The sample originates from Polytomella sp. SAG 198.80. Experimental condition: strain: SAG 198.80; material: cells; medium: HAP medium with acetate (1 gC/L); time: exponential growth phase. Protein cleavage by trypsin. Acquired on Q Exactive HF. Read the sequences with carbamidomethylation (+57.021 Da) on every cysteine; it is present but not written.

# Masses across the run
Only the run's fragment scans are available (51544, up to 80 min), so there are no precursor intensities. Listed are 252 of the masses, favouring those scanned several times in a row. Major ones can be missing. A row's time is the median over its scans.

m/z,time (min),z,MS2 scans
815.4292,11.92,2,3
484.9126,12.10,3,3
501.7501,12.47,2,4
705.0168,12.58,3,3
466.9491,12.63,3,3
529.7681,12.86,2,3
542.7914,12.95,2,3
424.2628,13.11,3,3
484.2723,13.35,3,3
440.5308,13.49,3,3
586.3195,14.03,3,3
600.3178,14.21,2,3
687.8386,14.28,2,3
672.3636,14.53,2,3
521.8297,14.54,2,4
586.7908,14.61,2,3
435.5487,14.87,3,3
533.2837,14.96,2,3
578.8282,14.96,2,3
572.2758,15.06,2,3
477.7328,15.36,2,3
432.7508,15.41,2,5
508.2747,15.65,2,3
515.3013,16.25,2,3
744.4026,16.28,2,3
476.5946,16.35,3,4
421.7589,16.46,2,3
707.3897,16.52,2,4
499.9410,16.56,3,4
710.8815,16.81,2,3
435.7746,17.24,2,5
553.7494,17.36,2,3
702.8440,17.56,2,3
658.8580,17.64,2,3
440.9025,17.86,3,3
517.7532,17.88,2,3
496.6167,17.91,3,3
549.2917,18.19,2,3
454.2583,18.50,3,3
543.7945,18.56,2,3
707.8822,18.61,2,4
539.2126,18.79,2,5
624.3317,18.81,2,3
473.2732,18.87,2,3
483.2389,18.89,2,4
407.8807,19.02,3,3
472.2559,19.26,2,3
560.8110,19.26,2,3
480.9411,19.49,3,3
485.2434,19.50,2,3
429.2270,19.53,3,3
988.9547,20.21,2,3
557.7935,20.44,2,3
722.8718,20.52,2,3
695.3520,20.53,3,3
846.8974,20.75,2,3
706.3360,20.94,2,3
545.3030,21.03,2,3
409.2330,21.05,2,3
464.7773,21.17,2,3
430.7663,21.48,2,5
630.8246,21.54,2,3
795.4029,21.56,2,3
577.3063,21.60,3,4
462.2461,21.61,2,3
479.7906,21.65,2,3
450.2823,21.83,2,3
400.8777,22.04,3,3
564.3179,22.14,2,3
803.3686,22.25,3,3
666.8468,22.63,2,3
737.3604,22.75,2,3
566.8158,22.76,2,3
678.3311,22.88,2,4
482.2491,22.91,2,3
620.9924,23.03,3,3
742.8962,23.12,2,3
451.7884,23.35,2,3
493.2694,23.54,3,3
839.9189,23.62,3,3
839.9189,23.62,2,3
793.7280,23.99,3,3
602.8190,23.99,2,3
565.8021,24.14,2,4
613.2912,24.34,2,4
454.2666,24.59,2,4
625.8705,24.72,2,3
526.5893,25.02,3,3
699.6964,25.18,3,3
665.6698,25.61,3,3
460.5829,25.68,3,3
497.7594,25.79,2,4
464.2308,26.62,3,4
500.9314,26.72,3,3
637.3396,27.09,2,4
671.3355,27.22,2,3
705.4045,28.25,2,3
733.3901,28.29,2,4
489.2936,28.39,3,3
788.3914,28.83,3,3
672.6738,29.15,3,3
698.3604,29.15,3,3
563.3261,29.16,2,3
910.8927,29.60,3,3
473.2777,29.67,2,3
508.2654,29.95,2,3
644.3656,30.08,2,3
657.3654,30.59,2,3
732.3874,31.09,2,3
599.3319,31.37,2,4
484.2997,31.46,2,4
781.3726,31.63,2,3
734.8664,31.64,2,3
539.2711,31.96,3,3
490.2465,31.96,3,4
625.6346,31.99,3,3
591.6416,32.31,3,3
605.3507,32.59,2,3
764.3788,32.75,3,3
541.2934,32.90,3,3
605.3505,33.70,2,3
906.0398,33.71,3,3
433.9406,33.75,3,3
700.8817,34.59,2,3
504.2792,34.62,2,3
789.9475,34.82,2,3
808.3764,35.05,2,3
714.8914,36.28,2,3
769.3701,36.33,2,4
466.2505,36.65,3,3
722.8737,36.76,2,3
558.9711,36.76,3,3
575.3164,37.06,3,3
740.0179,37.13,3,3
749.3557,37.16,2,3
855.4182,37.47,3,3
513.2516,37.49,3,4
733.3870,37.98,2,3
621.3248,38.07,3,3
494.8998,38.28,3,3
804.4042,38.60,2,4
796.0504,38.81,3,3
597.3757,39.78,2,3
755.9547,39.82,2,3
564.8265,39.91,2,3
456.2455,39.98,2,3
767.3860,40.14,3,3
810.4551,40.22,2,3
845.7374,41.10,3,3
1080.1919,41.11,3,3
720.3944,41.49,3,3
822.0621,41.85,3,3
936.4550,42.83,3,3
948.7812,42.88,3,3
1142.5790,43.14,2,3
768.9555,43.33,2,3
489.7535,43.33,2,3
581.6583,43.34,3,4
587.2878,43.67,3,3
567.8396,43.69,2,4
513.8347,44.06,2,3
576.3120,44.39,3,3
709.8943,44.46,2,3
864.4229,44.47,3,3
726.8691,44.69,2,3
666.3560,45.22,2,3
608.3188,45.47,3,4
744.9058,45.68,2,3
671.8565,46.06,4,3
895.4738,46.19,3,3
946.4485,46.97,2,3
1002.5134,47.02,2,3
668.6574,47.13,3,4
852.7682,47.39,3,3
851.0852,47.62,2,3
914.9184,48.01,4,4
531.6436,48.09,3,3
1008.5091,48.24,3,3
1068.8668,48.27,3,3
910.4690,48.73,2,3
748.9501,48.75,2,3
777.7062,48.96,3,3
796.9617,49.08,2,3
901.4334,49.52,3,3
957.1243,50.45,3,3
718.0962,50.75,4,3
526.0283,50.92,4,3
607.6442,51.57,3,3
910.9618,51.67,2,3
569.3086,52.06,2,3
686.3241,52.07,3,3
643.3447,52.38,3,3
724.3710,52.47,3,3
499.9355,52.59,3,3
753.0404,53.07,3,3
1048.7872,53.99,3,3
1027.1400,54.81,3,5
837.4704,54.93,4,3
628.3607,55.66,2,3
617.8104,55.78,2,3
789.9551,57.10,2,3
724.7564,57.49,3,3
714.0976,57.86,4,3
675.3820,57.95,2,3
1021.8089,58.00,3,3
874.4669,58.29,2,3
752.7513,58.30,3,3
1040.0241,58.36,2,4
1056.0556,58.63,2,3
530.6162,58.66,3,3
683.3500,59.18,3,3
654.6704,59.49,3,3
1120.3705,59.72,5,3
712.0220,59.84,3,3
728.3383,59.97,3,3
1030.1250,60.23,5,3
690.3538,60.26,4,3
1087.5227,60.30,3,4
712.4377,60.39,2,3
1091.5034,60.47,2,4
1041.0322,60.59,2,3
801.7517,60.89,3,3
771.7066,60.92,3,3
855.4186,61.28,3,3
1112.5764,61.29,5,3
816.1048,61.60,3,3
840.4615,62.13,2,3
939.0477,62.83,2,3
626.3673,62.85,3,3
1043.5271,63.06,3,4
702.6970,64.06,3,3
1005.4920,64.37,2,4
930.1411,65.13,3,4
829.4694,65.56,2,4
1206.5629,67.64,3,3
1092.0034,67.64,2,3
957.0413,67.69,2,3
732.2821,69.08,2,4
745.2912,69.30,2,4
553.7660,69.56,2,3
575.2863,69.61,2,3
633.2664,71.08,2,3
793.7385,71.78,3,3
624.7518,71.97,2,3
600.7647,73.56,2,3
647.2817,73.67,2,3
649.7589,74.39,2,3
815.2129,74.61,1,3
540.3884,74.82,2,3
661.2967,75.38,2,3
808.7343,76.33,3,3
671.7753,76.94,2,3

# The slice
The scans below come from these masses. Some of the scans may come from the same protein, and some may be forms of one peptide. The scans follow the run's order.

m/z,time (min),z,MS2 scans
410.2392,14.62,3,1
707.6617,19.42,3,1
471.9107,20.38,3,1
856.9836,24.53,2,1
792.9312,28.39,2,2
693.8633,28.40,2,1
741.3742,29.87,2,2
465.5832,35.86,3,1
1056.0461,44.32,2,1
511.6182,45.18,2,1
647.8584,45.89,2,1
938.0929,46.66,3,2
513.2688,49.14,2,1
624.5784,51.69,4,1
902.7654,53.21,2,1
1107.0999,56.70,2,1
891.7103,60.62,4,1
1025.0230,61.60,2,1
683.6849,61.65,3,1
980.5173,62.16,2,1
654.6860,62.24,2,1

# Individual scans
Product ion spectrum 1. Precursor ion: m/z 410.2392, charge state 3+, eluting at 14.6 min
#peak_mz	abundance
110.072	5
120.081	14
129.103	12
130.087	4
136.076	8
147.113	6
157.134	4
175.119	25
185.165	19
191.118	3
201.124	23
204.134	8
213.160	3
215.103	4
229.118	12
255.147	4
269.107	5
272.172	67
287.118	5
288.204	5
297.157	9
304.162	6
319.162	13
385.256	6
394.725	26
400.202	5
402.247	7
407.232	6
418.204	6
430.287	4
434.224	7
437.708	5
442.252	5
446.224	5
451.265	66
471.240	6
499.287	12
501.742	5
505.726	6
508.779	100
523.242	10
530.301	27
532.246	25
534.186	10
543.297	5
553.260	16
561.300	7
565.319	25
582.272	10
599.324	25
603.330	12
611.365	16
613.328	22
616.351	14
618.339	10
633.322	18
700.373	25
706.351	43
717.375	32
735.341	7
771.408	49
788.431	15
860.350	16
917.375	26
Best match: VIDIATGEVRR
Certainty: almost certain
What each peak is:
y1+ 175.119
a2+ 185.165
b2+ 213.160
y7++ 394.725
y3+ 430.287
y8++ 451.265
y9++ 508.779
y10++ 565.319
y5-NH3+ 599.324
y5+ 616.351
y6-NH3+ 700.373
y7-NH3+ 771.408
y7+ 788.431

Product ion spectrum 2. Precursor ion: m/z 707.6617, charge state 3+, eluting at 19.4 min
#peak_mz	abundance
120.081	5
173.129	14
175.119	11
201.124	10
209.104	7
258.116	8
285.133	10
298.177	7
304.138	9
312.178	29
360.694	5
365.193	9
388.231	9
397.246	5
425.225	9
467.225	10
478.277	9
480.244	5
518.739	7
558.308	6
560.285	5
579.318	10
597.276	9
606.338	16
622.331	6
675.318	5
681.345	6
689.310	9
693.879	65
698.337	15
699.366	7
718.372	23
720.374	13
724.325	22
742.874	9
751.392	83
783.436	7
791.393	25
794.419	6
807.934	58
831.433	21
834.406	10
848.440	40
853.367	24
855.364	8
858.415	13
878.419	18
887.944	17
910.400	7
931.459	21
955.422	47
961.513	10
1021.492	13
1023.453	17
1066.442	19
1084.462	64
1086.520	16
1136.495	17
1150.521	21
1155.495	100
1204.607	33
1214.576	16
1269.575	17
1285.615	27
Best match: VESGEAAQAQEYLM[Oxidation]QHSAR
Certainty: highly likely
What each peak is:
y1+ 175.119
a2+ 201.124
y11++ 675.318
y6-CH4SO+ 681.345
y7+ 858.415
y8+ 1021.492
y9+ 1150.521

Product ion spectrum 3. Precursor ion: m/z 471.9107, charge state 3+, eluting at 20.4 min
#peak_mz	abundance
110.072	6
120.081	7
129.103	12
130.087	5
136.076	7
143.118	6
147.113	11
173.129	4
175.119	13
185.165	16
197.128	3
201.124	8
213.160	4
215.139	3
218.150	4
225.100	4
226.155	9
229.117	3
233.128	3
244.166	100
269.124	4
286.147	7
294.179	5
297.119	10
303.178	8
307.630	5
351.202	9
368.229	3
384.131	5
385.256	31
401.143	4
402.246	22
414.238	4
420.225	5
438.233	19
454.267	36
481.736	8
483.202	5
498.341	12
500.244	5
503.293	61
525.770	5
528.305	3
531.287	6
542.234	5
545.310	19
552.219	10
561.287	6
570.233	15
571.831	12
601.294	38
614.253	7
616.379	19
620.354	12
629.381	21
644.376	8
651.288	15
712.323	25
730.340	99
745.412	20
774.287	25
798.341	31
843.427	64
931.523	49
Best match: VDMHSVEITVQR
Certainty: almost certain
What each peak is:
Imm-H 110.072
y1+ 175.119
y2-NH3+ 286.147
y2+ 303.178
int(DMH) 384.131
y3+ 402.246
y7-NH3++ 414.238
b4+ 483.202
y4+ 503.293
b5-H2O+ 552.219
b5+ 570.233
y5+ 616.379
b6-H2O+ 651.288
y6+ 745.412
b7+ 798.341
y8+ 931.523

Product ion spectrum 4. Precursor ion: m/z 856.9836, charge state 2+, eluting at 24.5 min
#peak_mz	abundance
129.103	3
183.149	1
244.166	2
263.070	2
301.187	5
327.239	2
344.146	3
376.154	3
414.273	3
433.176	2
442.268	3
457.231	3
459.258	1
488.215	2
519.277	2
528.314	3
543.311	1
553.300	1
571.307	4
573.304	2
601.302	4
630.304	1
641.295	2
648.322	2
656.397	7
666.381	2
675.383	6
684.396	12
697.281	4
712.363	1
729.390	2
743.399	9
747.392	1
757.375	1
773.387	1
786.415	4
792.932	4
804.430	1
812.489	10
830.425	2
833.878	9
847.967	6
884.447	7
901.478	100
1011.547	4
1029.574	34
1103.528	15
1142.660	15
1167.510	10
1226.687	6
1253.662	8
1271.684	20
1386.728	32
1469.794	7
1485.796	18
Best match: KVVDELKPEFNLGPK
Certainty: almost certain
What each peak is:
y1-H2O+ 129.103
y2+ 244.166
y3+ 301.187
b3+ 327.239
int(VDE) 344.146
y4+ 414.273
b4+ 442.268
int(VDEL) 457.231
int(PEFN) 488.215
y5+ 528.314
a5+ 543.311
b5-H2O+ 553.300
b5+ 571.307
int(PEFNL) 601.302
a6+ 656.397
b6-H2O+ 666.381
y6+ 675.383
b6+ 684.396
y13++ 743.399
y7-H2O+ 786.415
y14++ 792.932
y7+ 804.430
b7+ 812.489
y8-NH3+ 884.447
y8+ 901.478
y9+ 1029.574
y10+ 1142.660
y11+ 1271.684
y12+ 1386.728
b13+ 1469.794
y13+ 1485.796

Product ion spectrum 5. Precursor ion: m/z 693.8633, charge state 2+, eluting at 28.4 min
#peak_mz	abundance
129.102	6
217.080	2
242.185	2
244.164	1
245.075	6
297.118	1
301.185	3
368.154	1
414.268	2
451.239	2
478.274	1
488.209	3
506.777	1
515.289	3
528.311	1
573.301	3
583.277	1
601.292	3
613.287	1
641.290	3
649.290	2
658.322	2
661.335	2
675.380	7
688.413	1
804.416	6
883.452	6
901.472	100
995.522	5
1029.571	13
Relative to scan 4, this peptide measures about 326.24 Da lighter. Shared peaks include scan 4's y2+, y3+, y4+, y5+, y6+, y7+, y8+ and y9+.
Best match: DELKPEFNLGPK
Certainty: almost certain
What each peak is:
y1-H2O+ 129.102
a2+ 217.080
int(LK) 242.185
y2+ 244.164
b2+ 245.075
y3+ 301.185
y4+ 414.268
y8++ 451.239
int(PEFN) 488.209
y9-NH3++ 506.777
y9++ 515.289
y5+ 528.311
int(PEFNL) 601.292
y6+ 675.380
y7+ 804.416
y8+ 901.472
y9+ 1029.571

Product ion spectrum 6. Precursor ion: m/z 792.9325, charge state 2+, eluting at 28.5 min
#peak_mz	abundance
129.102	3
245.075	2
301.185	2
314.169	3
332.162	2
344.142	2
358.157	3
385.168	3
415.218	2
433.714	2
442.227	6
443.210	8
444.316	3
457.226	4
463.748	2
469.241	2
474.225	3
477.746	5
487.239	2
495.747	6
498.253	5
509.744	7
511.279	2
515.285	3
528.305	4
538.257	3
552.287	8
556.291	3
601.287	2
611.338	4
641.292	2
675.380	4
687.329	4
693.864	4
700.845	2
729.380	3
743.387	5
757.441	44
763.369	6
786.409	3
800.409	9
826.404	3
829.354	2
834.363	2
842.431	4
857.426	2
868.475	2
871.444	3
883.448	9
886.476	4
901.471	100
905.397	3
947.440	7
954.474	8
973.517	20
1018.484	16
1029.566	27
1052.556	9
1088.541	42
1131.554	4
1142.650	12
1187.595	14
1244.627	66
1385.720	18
Against scan 4, this peptide measures about 128.10 Da lighter. Shared peaks include that scan's y3+, y5+, y6+, y8+, y9+, y10+ and y13++. Shifted by that mass: that scan's b4+ to 314.169 (b3+ here), b5+ to 443.210 (b4+ here), b6+ to 556.291 (b5+ here).
Best match: VVDELKPEFNLGPK
Certainty: almost certain
What each peak is:
y1-H2O+ 129.102
y3+ 301.185
b3+ 314.169
int(VDE) 344.142
int(DEL) 358.157
a4+ 415.218
y8-H2O++ 442.227
b4+ 443.210
int(VDEL) 457.226
y5-NH3+ 511.279
y9++ 515.285
y5+ 528.305
b5+ 556.291
y6+ 675.380
y12++ 693.864
y13++ 743.387
y7-H2O+ 786.409
y8+ 901.471
y9+ 1029.566
y10+ 1142.650

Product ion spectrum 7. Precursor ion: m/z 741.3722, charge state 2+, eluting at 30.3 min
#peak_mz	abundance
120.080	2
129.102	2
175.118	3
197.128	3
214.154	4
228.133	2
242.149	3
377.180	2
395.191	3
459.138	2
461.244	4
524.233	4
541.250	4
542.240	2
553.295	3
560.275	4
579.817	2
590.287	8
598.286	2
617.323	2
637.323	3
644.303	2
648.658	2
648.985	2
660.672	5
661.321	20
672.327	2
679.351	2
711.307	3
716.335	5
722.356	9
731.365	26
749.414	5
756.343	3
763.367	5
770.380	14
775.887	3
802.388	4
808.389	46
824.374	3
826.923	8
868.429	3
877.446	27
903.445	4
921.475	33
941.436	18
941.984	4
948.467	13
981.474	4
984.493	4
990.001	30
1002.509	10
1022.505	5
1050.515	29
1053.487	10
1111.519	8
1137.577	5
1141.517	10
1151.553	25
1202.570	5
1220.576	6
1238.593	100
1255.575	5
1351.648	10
Best match: QLSTELFAETANR picked at isotope +2
Certainty: almost certain
What each peak is:
Imm-F 120.080
y1+ 175.118
a2+ 214.154
b2+ 242.149
y4+ 461.244
b5-NH3+ 542.240
y5+ 590.287
y6-NH3+ 644.303
y6+ 661.321
precursor-H2O++ 731.365
b7-NH3+ 802.388
y7+ 808.389
y8+ 921.475
y9+ 1050.515
y10+ 1151.553
y11-H2O+ 1220.576
y11+ 1238.593

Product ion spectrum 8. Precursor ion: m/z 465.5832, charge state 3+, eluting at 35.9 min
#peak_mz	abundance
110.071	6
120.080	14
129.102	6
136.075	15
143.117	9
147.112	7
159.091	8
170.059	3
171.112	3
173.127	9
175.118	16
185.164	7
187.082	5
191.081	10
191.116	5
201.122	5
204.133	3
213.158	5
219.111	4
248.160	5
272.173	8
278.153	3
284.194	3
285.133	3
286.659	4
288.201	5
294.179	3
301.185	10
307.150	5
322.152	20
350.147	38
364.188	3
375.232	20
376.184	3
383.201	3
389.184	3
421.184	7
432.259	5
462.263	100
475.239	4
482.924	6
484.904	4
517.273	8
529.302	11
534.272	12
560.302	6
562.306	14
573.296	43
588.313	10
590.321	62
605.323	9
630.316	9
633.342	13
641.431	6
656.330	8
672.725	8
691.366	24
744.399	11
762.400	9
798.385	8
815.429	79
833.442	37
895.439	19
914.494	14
Best match: YWLVAATQSSIR
Certainty: almost certain
What each peak is:
Imm-Y 136.075
int(VA-CO) 143.117
Imm-W 159.091
int(VA) 171.112
int(SI-CO) 173.127
y1+ 175.118
int(LV-CO) 185.164
int(SI) 201.122
int(LV) 213.158
int(LVA) 284.194
y5-H2O++ 286.659
y2+ 288.201
a2+ 322.152
b2+ 350.147
y3+ 375.232
y4+ 462.263
y5-NH3+ 573.296
y5+ 590.321
y6+ 691.366
y7-H2O+ 744.399
y7+ 762.400
y8-H2O+ 815.429
y8+ 833.442
y9-H2O+ 914.494

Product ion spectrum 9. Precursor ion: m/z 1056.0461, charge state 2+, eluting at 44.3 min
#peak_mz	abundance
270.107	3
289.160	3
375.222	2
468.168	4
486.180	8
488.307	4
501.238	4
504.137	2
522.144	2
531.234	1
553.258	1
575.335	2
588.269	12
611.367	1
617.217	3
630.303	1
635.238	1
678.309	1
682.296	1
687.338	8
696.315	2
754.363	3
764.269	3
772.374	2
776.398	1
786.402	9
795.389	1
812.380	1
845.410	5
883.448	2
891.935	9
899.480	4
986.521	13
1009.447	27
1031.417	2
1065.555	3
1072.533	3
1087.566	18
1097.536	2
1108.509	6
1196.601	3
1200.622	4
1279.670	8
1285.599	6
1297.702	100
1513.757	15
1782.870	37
Best match: LTIPGDSEPITSLVVSPDNR picked at isotope +1
Certainty: almost certain
What each peak is:
int(PGD) 270.107
y2+ 289.160
int(PGDSE) 486.180
y4+ 501.238
y5+ 588.269
y6+ 687.338
y7+ 786.402
b8-H2O+ 795.389
y17++ 891.935
y8+ 899.480
y9+ 986.521
y10+ 1087.566
y12+ 1297.702
y14+ 1513.757
y17+ 1782.870

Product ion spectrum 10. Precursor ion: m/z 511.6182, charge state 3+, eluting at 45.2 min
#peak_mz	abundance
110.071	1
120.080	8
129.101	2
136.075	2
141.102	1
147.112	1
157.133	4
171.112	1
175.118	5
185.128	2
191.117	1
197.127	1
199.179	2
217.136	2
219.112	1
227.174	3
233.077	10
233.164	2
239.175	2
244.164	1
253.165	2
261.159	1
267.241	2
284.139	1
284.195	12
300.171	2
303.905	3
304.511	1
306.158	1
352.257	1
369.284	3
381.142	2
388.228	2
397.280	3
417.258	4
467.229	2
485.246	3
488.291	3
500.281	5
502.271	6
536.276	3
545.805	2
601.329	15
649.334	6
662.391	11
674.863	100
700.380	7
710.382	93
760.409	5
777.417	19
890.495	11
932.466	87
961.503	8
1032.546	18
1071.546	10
Best match: LAFLRPWFNVNR
Certainty: almost certain
What each peak is:
Imm-F 120.080
a2+ 157.133
y1+ 175.118
b2+ 185.128
int(AF-CO) 191.117
int(AF) 219.112
int(FL-CO) 233.164
int(FL) 261.159
int(PW) 284.139
y3+ 388.228
int(FLR) 417.258
y4-NH3+ 485.246
int(AFLR) 488.291
y4+ 502.271
y8-NH3++ 536.276
y9++ 601.329
y5+ 649.334
y10++ 674.863
y11++ 710.382
y7+ 932.466
y8-NH3+ 1071.546

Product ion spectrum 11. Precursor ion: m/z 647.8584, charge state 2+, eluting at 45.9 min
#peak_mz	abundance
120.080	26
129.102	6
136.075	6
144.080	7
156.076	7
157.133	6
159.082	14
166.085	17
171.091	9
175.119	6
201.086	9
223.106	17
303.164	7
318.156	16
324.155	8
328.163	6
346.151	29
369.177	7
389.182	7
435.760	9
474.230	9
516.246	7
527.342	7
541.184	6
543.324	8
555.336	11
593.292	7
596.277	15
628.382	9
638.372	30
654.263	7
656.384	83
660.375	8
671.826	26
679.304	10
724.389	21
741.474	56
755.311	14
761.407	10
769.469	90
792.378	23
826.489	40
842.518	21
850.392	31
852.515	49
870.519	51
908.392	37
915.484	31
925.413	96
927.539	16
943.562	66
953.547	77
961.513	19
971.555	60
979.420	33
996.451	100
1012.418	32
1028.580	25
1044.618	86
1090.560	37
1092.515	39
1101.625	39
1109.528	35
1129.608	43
Best match: IRVWTITTTGF
Certainty: almost certain
What each peak is:
Imm-F 120.080
y1+ 166.085
y2+ 223.106
y3+ 324.155
b7++ 435.760
a4+ 527.342
b4+ 555.336
b5-H2O+ 638.372
b5+ 656.384
a6+ 741.474
b6+ 769.469
a7+ 842.518
b7-H2O+ 852.515
b7+ 870.519
a8+ 943.562
b8-H2O+ 953.547
b8+ 971.555

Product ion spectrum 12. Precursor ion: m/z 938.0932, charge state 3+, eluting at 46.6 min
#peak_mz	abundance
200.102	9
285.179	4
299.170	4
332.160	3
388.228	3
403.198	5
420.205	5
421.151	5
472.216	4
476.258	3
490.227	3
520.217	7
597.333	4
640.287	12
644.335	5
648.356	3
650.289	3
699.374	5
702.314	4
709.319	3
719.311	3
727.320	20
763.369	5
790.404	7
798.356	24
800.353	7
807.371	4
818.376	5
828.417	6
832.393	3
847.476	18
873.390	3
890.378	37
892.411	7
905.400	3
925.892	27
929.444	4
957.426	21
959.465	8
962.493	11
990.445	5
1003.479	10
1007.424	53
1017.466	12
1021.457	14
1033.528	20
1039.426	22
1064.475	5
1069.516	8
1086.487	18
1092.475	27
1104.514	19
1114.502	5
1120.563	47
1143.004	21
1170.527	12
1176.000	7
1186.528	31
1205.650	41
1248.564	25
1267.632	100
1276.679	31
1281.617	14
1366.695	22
Best match: AQVPYCVSLSWSADGSTLYSGYTDGK
Certainty: highly likely
What each peak is:
b2+ 200.102
b3+ 299.170
y4+ 420.205
y6+ 640.287
y7-H2O+ 709.319
b6+ 719.311
y7+ 727.320
b7+ 818.376
y8+ 890.378
b8+ 905.400
y9+ 1003.479
y10-H2O+ 1086.487
y10+ 1104.514
y12+ 1248.564

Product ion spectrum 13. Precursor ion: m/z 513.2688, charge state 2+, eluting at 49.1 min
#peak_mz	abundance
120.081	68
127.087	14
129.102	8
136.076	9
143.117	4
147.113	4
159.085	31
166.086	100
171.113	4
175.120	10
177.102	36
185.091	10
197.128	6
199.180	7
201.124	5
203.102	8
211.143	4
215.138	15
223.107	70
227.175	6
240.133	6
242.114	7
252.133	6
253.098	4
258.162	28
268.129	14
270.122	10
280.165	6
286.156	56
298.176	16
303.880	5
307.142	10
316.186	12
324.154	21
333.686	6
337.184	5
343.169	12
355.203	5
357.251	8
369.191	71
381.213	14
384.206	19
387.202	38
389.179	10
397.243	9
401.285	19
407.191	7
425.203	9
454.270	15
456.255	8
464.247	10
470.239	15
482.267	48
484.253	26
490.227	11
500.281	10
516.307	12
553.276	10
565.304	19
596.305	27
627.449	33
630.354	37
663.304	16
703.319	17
Relative to scan 11, the neutral mass is about 269.18 Da lighter. Shared peaks include scan 11's y1+, y2+ and y3+. Shifted by that mass: scan 11's b4+ to 286.156 (b2+ here), b5+ to 387.202 (b3+ here), b6+ to 500.281 (b4+ here).
Best match: VWTITTTGF
Certainty: almost certain
What each peak is:
Imm-F 120.081
y1+ 166.086
int(TT-H2O) 185.091
int(TI-H2O) 197.128
int(TT) 203.102
int(TI) 215.138
y2+ 223.107
a2+ 258.162
b2+ 286.156
int(TIT-H2O) 298.176
int(TIT) 316.186
y3+ 324.154
b3-H2O+ 369.191
b3+ 387.202
y4-H2O+ 407.191
y4+ 425.203
b4+ 500.281

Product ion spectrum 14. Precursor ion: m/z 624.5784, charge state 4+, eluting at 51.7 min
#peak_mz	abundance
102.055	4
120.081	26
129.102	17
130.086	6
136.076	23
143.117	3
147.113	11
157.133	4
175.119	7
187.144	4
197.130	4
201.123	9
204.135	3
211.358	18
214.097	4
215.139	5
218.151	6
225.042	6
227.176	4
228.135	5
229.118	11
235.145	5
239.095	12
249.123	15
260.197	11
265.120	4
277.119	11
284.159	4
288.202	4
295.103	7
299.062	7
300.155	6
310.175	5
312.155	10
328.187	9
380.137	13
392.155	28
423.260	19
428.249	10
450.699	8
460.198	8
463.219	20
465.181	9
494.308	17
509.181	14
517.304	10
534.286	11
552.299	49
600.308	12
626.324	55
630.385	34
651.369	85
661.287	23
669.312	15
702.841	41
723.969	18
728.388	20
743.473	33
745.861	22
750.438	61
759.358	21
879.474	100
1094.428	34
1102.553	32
Best match: FEDVKGVDEAKGELVEVVEYLK
Certainty: highly likely
What each peak is:
Imm-E 102.055
Imm-F 120.081
y1-H2O+ 129.102
y1-NH3+ 130.086
Imm-Y 136.076
y1+ 147.113
int(VE-CO) 201.123
int(VE) 229.118
a2+ 249.123
y2+ 260.197
b2+ 277.119
int(GEL) 300.155
int(VEV-H2O) 310.175
int(VEV) 328.187
y3+ 423.260
int(KGEL) 428.249
y4-H2O+ 534.286
y4+ 552.299
y17+++ 626.324
y5+ 651.369
b13++ 702.841
y6+ 750.438
y7+ 879.474

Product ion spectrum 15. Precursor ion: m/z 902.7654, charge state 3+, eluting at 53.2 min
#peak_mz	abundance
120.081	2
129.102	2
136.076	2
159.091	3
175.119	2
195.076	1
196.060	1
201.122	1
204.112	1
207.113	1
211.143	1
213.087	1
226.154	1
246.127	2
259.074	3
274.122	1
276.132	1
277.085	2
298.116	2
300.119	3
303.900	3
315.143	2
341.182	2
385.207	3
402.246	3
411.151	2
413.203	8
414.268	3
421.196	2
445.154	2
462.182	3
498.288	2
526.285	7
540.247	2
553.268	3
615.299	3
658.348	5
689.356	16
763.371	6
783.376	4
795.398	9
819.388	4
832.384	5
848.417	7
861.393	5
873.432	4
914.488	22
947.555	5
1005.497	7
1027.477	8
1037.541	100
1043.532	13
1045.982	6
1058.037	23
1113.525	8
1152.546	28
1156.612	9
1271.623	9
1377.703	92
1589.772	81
Best match: EM[Oxidation]WQPSDLLPDPKDPYFLDQVR picked at isotope +1
Certainty: highly likely
What each peak is:
Imm-F 120.081
Imm-Y 136.076
Imm-W 159.091
y1+ 175.119
int(LP) 211.143
b2-CH4SO+ 213.087
int(PK) 226.154
b2-H2O+ 259.074
b2+ 277.085
int(PSD) 300.119
int(WQ) 315.143
int(DPK) 341.182
y3+ 402.246
int(PSDL) 413.203
b3-H2O+ 445.154
int(M[Oxidation]WQ) 462.182
int(PSDLL) 526.285
y11++ 689.356
y13++ 795.398
y8+ 1037.541
y18++ 1058.037
y9+ 1152.546
y11+ 1377.703
y13+ 1589.772

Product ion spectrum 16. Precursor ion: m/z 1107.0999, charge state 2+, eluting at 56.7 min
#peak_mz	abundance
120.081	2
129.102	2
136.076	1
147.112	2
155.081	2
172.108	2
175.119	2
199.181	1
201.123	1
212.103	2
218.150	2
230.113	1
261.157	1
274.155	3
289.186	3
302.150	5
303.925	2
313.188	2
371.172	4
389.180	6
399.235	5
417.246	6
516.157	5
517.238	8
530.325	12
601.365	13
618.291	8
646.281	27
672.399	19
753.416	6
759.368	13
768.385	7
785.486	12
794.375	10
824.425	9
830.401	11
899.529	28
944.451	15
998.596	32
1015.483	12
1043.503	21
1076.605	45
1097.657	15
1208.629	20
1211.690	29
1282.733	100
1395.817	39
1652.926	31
Best match: ATPGFSGAELANVVNLAALQAAK
Certainty: almost certain
What each peak is:
Imm-F 120.081
y1-H2O+ 129.102
y1+ 147.112
b2-H2O+ 155.081
y2-NH3+ 201.123
y2+ 218.150
y3+ 289.186
int(PGF) 302.150
int(NVV) 313.188
int(PGFS) 389.180
y4-H2O+ 399.235
y4+ 417.246
int(PGFSGA) 517.238
y5+ 530.325
y6+ 601.365
b7+ 618.291
y7+ 672.399
y8+ 785.486
y9+ 899.529
y10+ 998.596
y11+ 1097.657
y12+ 1211.690
y13+ 1282.733
y14+ 1395.817
y17+ 1652.926

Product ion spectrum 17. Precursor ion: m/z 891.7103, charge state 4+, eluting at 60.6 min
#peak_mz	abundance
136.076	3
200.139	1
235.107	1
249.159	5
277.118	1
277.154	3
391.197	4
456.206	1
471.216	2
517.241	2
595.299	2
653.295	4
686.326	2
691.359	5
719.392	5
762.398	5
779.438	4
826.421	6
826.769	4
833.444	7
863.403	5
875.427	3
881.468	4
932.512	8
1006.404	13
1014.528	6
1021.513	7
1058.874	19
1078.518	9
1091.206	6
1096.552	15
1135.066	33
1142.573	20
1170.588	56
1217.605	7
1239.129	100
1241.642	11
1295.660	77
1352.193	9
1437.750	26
Compared with scan 8, this peptide measures about 2169.08 Da heavier. Recurring here: scan 8's y6+, y7+ and y8+.
Best match: LYNLDAGNIIHALCFSPNRYWLVAATQSSIR
Certainty: highly likely
What each peak is:
Imm-Y 136.076
int(FS) 235.107
a2+ 249.159
b2+ 277.154
b3+ 391.197
y6+ 691.359
y7+ 762.398
y21+++ 826.421
y8+ 833.444
y15++ 881.468
y9+ 932.512
y18++ 1078.518
y29+++ 1096.552
y19++ 1135.066
y20++ 1170.588
y21++ 1239.129
b12+ 1295.660
y23++ 1352.193
y25++ 1437.750

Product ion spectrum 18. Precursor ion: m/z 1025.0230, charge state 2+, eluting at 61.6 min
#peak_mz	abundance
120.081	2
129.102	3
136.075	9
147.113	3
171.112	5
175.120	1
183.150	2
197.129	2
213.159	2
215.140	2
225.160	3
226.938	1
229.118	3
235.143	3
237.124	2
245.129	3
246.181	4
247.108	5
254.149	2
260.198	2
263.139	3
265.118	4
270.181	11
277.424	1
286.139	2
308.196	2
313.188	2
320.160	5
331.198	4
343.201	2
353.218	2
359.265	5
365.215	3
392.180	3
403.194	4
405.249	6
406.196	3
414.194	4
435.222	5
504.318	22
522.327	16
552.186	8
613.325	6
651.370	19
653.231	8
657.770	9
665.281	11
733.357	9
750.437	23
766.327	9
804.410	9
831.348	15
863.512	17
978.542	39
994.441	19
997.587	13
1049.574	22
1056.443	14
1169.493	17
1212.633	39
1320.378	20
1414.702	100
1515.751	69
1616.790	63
Best match: IGVYTTSDYADIVEYLVK
Certainty: almost certain
What each peak is:
y1-H2O+ 129.102
Imm-Y 136.075
y1+ 147.113
b2+ 171.112
int(IV) 213.159
int(DI) 229.118
int(VY-CO) 235.143
int(YT-CO) 237.124
y2+ 246.181
int(YT-H2O) 247.108
int(VY) 263.139
int(YT) 265.118
b3+ 270.181
int(GVY) 320.160
y3+ 359.265
int(VEY) 392.180
int(EYL) 406.196
y4-H2O+ 504.318
y4+ 522.327
y5+ 651.370
y6+ 750.437
y7+ 863.512
y8+ 978.542
y9+ 1049.574
y10+ 1212.633
y12+ 1414.702
y13+ 1515.751
y14+ 1616.790

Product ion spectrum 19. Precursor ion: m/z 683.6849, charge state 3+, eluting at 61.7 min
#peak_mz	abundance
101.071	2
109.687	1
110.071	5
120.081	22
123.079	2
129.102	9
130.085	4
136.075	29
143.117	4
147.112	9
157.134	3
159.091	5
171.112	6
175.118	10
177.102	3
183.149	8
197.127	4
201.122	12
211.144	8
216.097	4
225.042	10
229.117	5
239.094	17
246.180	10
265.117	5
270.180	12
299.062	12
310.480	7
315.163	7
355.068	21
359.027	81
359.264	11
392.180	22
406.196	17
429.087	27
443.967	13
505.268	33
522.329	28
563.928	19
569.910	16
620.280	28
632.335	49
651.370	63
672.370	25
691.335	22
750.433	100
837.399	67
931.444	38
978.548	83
The same neutral mass as scan 18, at another charge and at about the same time. Shared peaks include scan 18's b3+, y1+, y2+, y3+, y4+, y5+, y6+ and y8+.
Best match: IGVYTTSDYADIVEYLVK
Certainty: almost certain
What each peak is:
y1-H2O+ 129.102
y1-NH3+ 130.085
Imm-Y 136.075
a2+ 143.117
y1+ 147.112
b2+ 171.112
int(DI-CO) 201.122
int(DI) 229.117
y2+ 246.180
int(YT) 265.117
b3+ 270.180
y3+ 359.264
int(VEY) 392.180
int(EYL) 406.196
int(IVEY) 505.268
y4+ 522.329
y5+ 651.370
y6+ 750.433
b8+ 837.399
y16-NH3++ 931.444
y8+ 978.548

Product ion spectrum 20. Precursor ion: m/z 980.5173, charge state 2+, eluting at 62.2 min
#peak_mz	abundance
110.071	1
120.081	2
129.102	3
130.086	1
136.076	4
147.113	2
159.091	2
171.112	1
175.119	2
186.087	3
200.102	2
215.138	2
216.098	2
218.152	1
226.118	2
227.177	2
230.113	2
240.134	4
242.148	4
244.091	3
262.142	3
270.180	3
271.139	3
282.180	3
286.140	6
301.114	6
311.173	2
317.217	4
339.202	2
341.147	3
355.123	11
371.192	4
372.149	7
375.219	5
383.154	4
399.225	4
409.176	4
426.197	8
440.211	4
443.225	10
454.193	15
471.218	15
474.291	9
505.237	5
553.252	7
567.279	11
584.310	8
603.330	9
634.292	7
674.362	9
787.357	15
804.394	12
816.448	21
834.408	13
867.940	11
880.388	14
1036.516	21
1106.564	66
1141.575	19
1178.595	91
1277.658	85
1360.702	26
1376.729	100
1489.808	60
Best match: ANEGVIVVAATNFAEVLDK
Certainty: almost certain
What each peak is:
Imm-F 120.081
y1-H2O+ 129.102
y1-NH3+ 130.086
y1+ 147.113
int(VA) 171.112
b2+ 186.087
int(TN) 216.098
int(VAA) 242.148
int(NE) 244.091
y2+ 262.142
int(GVI) 270.180
int(EGV) 286.140
int(NEG) 301.114
b4-NH3+ 355.123
b4+ 372.149
y3+ 375.219
b5-NH3+ 454.193
b5+ 471.218
y4+ 474.291
b6-NH3+ 567.279
b6+ 584.310
y5+ 603.330
y6+ 674.362
y7-NH3+ 804.394
y9+ 1036.516
y11+ 1178.595
y12+ 1277.658
y13+ 1376.729
y14+ 1489.808

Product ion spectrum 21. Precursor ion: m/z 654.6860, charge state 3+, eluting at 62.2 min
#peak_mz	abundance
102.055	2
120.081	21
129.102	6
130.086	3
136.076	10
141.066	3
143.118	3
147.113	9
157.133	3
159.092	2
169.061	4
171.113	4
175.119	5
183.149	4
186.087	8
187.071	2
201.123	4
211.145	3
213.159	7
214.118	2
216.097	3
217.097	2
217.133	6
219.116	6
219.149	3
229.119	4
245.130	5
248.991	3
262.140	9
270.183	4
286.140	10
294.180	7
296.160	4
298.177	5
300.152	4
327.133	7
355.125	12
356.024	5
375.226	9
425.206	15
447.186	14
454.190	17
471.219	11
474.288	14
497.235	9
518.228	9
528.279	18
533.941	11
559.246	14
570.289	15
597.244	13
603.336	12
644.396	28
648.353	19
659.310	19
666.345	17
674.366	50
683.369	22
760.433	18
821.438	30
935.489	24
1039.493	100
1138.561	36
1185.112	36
Best match: ANEGVIVVAATNFAEVLDK picked at isotope +2
Certainty: almost certain
What each peak is:
Imm-E 102.055
Imm-F 120.081
y1-H2O+ 129.102
y1-NH3+ 130.086
y1+ 147.113
b2-NH3+ 169.061
b2+ 186.087
y2+ 262.140
int(GVI) 270.183
int(EGV) 286.140
b4-NH3+ 355.125
y3+ 375.226
b5-NH3+ 454.190
b5+ 471.219
y4+ 474.288
y5+ 603.336
precursor-NH3+++ 648.353
b7-NH3+ 666.345
y6+ 674.366
b7+ 683.369
y7+ 821.438
y8+ 935.489

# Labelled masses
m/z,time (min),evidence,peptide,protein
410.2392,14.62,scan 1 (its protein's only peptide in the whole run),VIDIATGEVRR,Uncharacterized protein (A0A7S0VFB7) (rests on one peptide)
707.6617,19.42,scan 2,VESGEAAQAQEYLM[Oxidation]QHSAR,Acyl-[acyl-carrier-protein] desaturase (A0A7S0UXQ4)
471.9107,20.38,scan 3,VDMHSVEITVQR,Acyl-[acyl-carrier-protein] desaturase (A0A7S0UXQ4)
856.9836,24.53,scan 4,KVVDELKPEFNLGPK,Guanine nucleotide-binding protein subunit beta-like protein (A0A7S0UK89)
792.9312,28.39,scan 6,VVDELKPEFNLGPK,Guanine nucleotide-binding protein subunit beta-like protein (A0A7S0UK89)
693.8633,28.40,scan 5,DELKPEFNLGPK,Guanine nucleotide-binding protein subunit beta-like protein (A0A7S0UK89)
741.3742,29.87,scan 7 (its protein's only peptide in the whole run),QLSTELFAETANR picked at isotope +2,Helicase ATP-binding domain-containing protein (A0A7S0UZL5) (rests on one peptide)
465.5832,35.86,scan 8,YWLVAATQSSIR,Guanine nucleotide-binding protein subunit beta-like protein (A0A7S0UK89)
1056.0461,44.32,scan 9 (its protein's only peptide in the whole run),LTIPGDSEPITSLVVSPDNR picked at isotope +1,Uncharacterized protein (A0A7S0VFB7) (rests on one peptide)
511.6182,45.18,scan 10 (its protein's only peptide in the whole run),LAFLRPWFNVNR,Protein TIC 20 (A0A7S0YG26) (rests on one peptide)
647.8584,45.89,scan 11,IRVWTITTTGF,Guanine nucleotide-binding protein subunit beta-like protein (A0A7S0UK89)
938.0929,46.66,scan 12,AQVPYCVSLSWSADGSTLYSGYTDGK,Guanine nucleotide-binding protein subunit beta-like protein (A0A7S0UK89)
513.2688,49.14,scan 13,VWTITTTGF,Guanine nucleotide-binding protein subunit beta-like protein (A0A7S0UK89)
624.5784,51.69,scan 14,FEDVKGVDEAKGELVEVVEYLK,AAA+ ATPase domain-containing protein (A0A7S0V2B2)
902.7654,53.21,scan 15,EM[Oxidation]WQPSDLLPDPKDPYFLDQVR picked at isotope +1,Acyl-[acyl-carrier-protein] desaturase (A0A7S0UXQ4)
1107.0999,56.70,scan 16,ATPGFSGAELANVVNLAALQAAK,AAA+ ATPase domain-containing protein (A0A7S0V2B2)
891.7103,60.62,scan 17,LYNLDAGNIIHALCFSPNRYWLVAATQSSIR,Guanine nucleotide-binding protein subunit beta-like protein (A0A7S0UK89)
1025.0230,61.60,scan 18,IGVYTTSDYADIVEYLVK,Acyl-[acyl-carrier-protein] desaturase (A0A7S0UXQ4)
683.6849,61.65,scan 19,IGVYTTSDYADIVEYLVK,Acyl-[acyl-carrier-protein] desaturase (A0A7S0UXQ4)
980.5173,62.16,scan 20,ANEGVIVVAATNFAEVLDK,AAA+ ATPase domain-containing protein (A0A7S0V2B2)
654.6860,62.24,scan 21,ANEGVIVVAATNFAEVLDK picked at isotope +2,AAA+ ATPase domain-containing protein (A0A7S0V2B2)

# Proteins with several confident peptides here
- Scans 1 and 9: 2 peptides of Uncharacterized protein (PPAR00522_LOCUS17770, A0A7S0VFB7, Polytomella parva). These scans cover residues 27-46 and 59-69 of its 279 residues.
- Scans 2, 3, 15, 18 and 19: 4 peptides of Acyl-[acyl-carrier-protein] desaturase (PPAR00522_LOCUS7100, A0A7S0UXQ4, Polytomella parva). These scans cover residues 160-181, 260-271, 396-413 and 422-440 of its 476 residues.
- Scans 4, 5, 6, 8, 11, 12, 13 and 17: 8 peptides of Guanine nucleotide-binding protein subunit beta-like protein (PPAR00522_LOCUS1000, A0A7S0UK89, Polytomella parva). These scans cover residues 229-259 and 267-318 of its 318 residues.
- Scans 14, 16, 20 and 21: 3 peptides of AAA+ ATPase domain-containing protein (PPAR00522_LOCUS11629, A0A7S0V2B2, Polytomella parva). These scans cover residues 264-285, 397-415 and 462-484 of its 785 residues.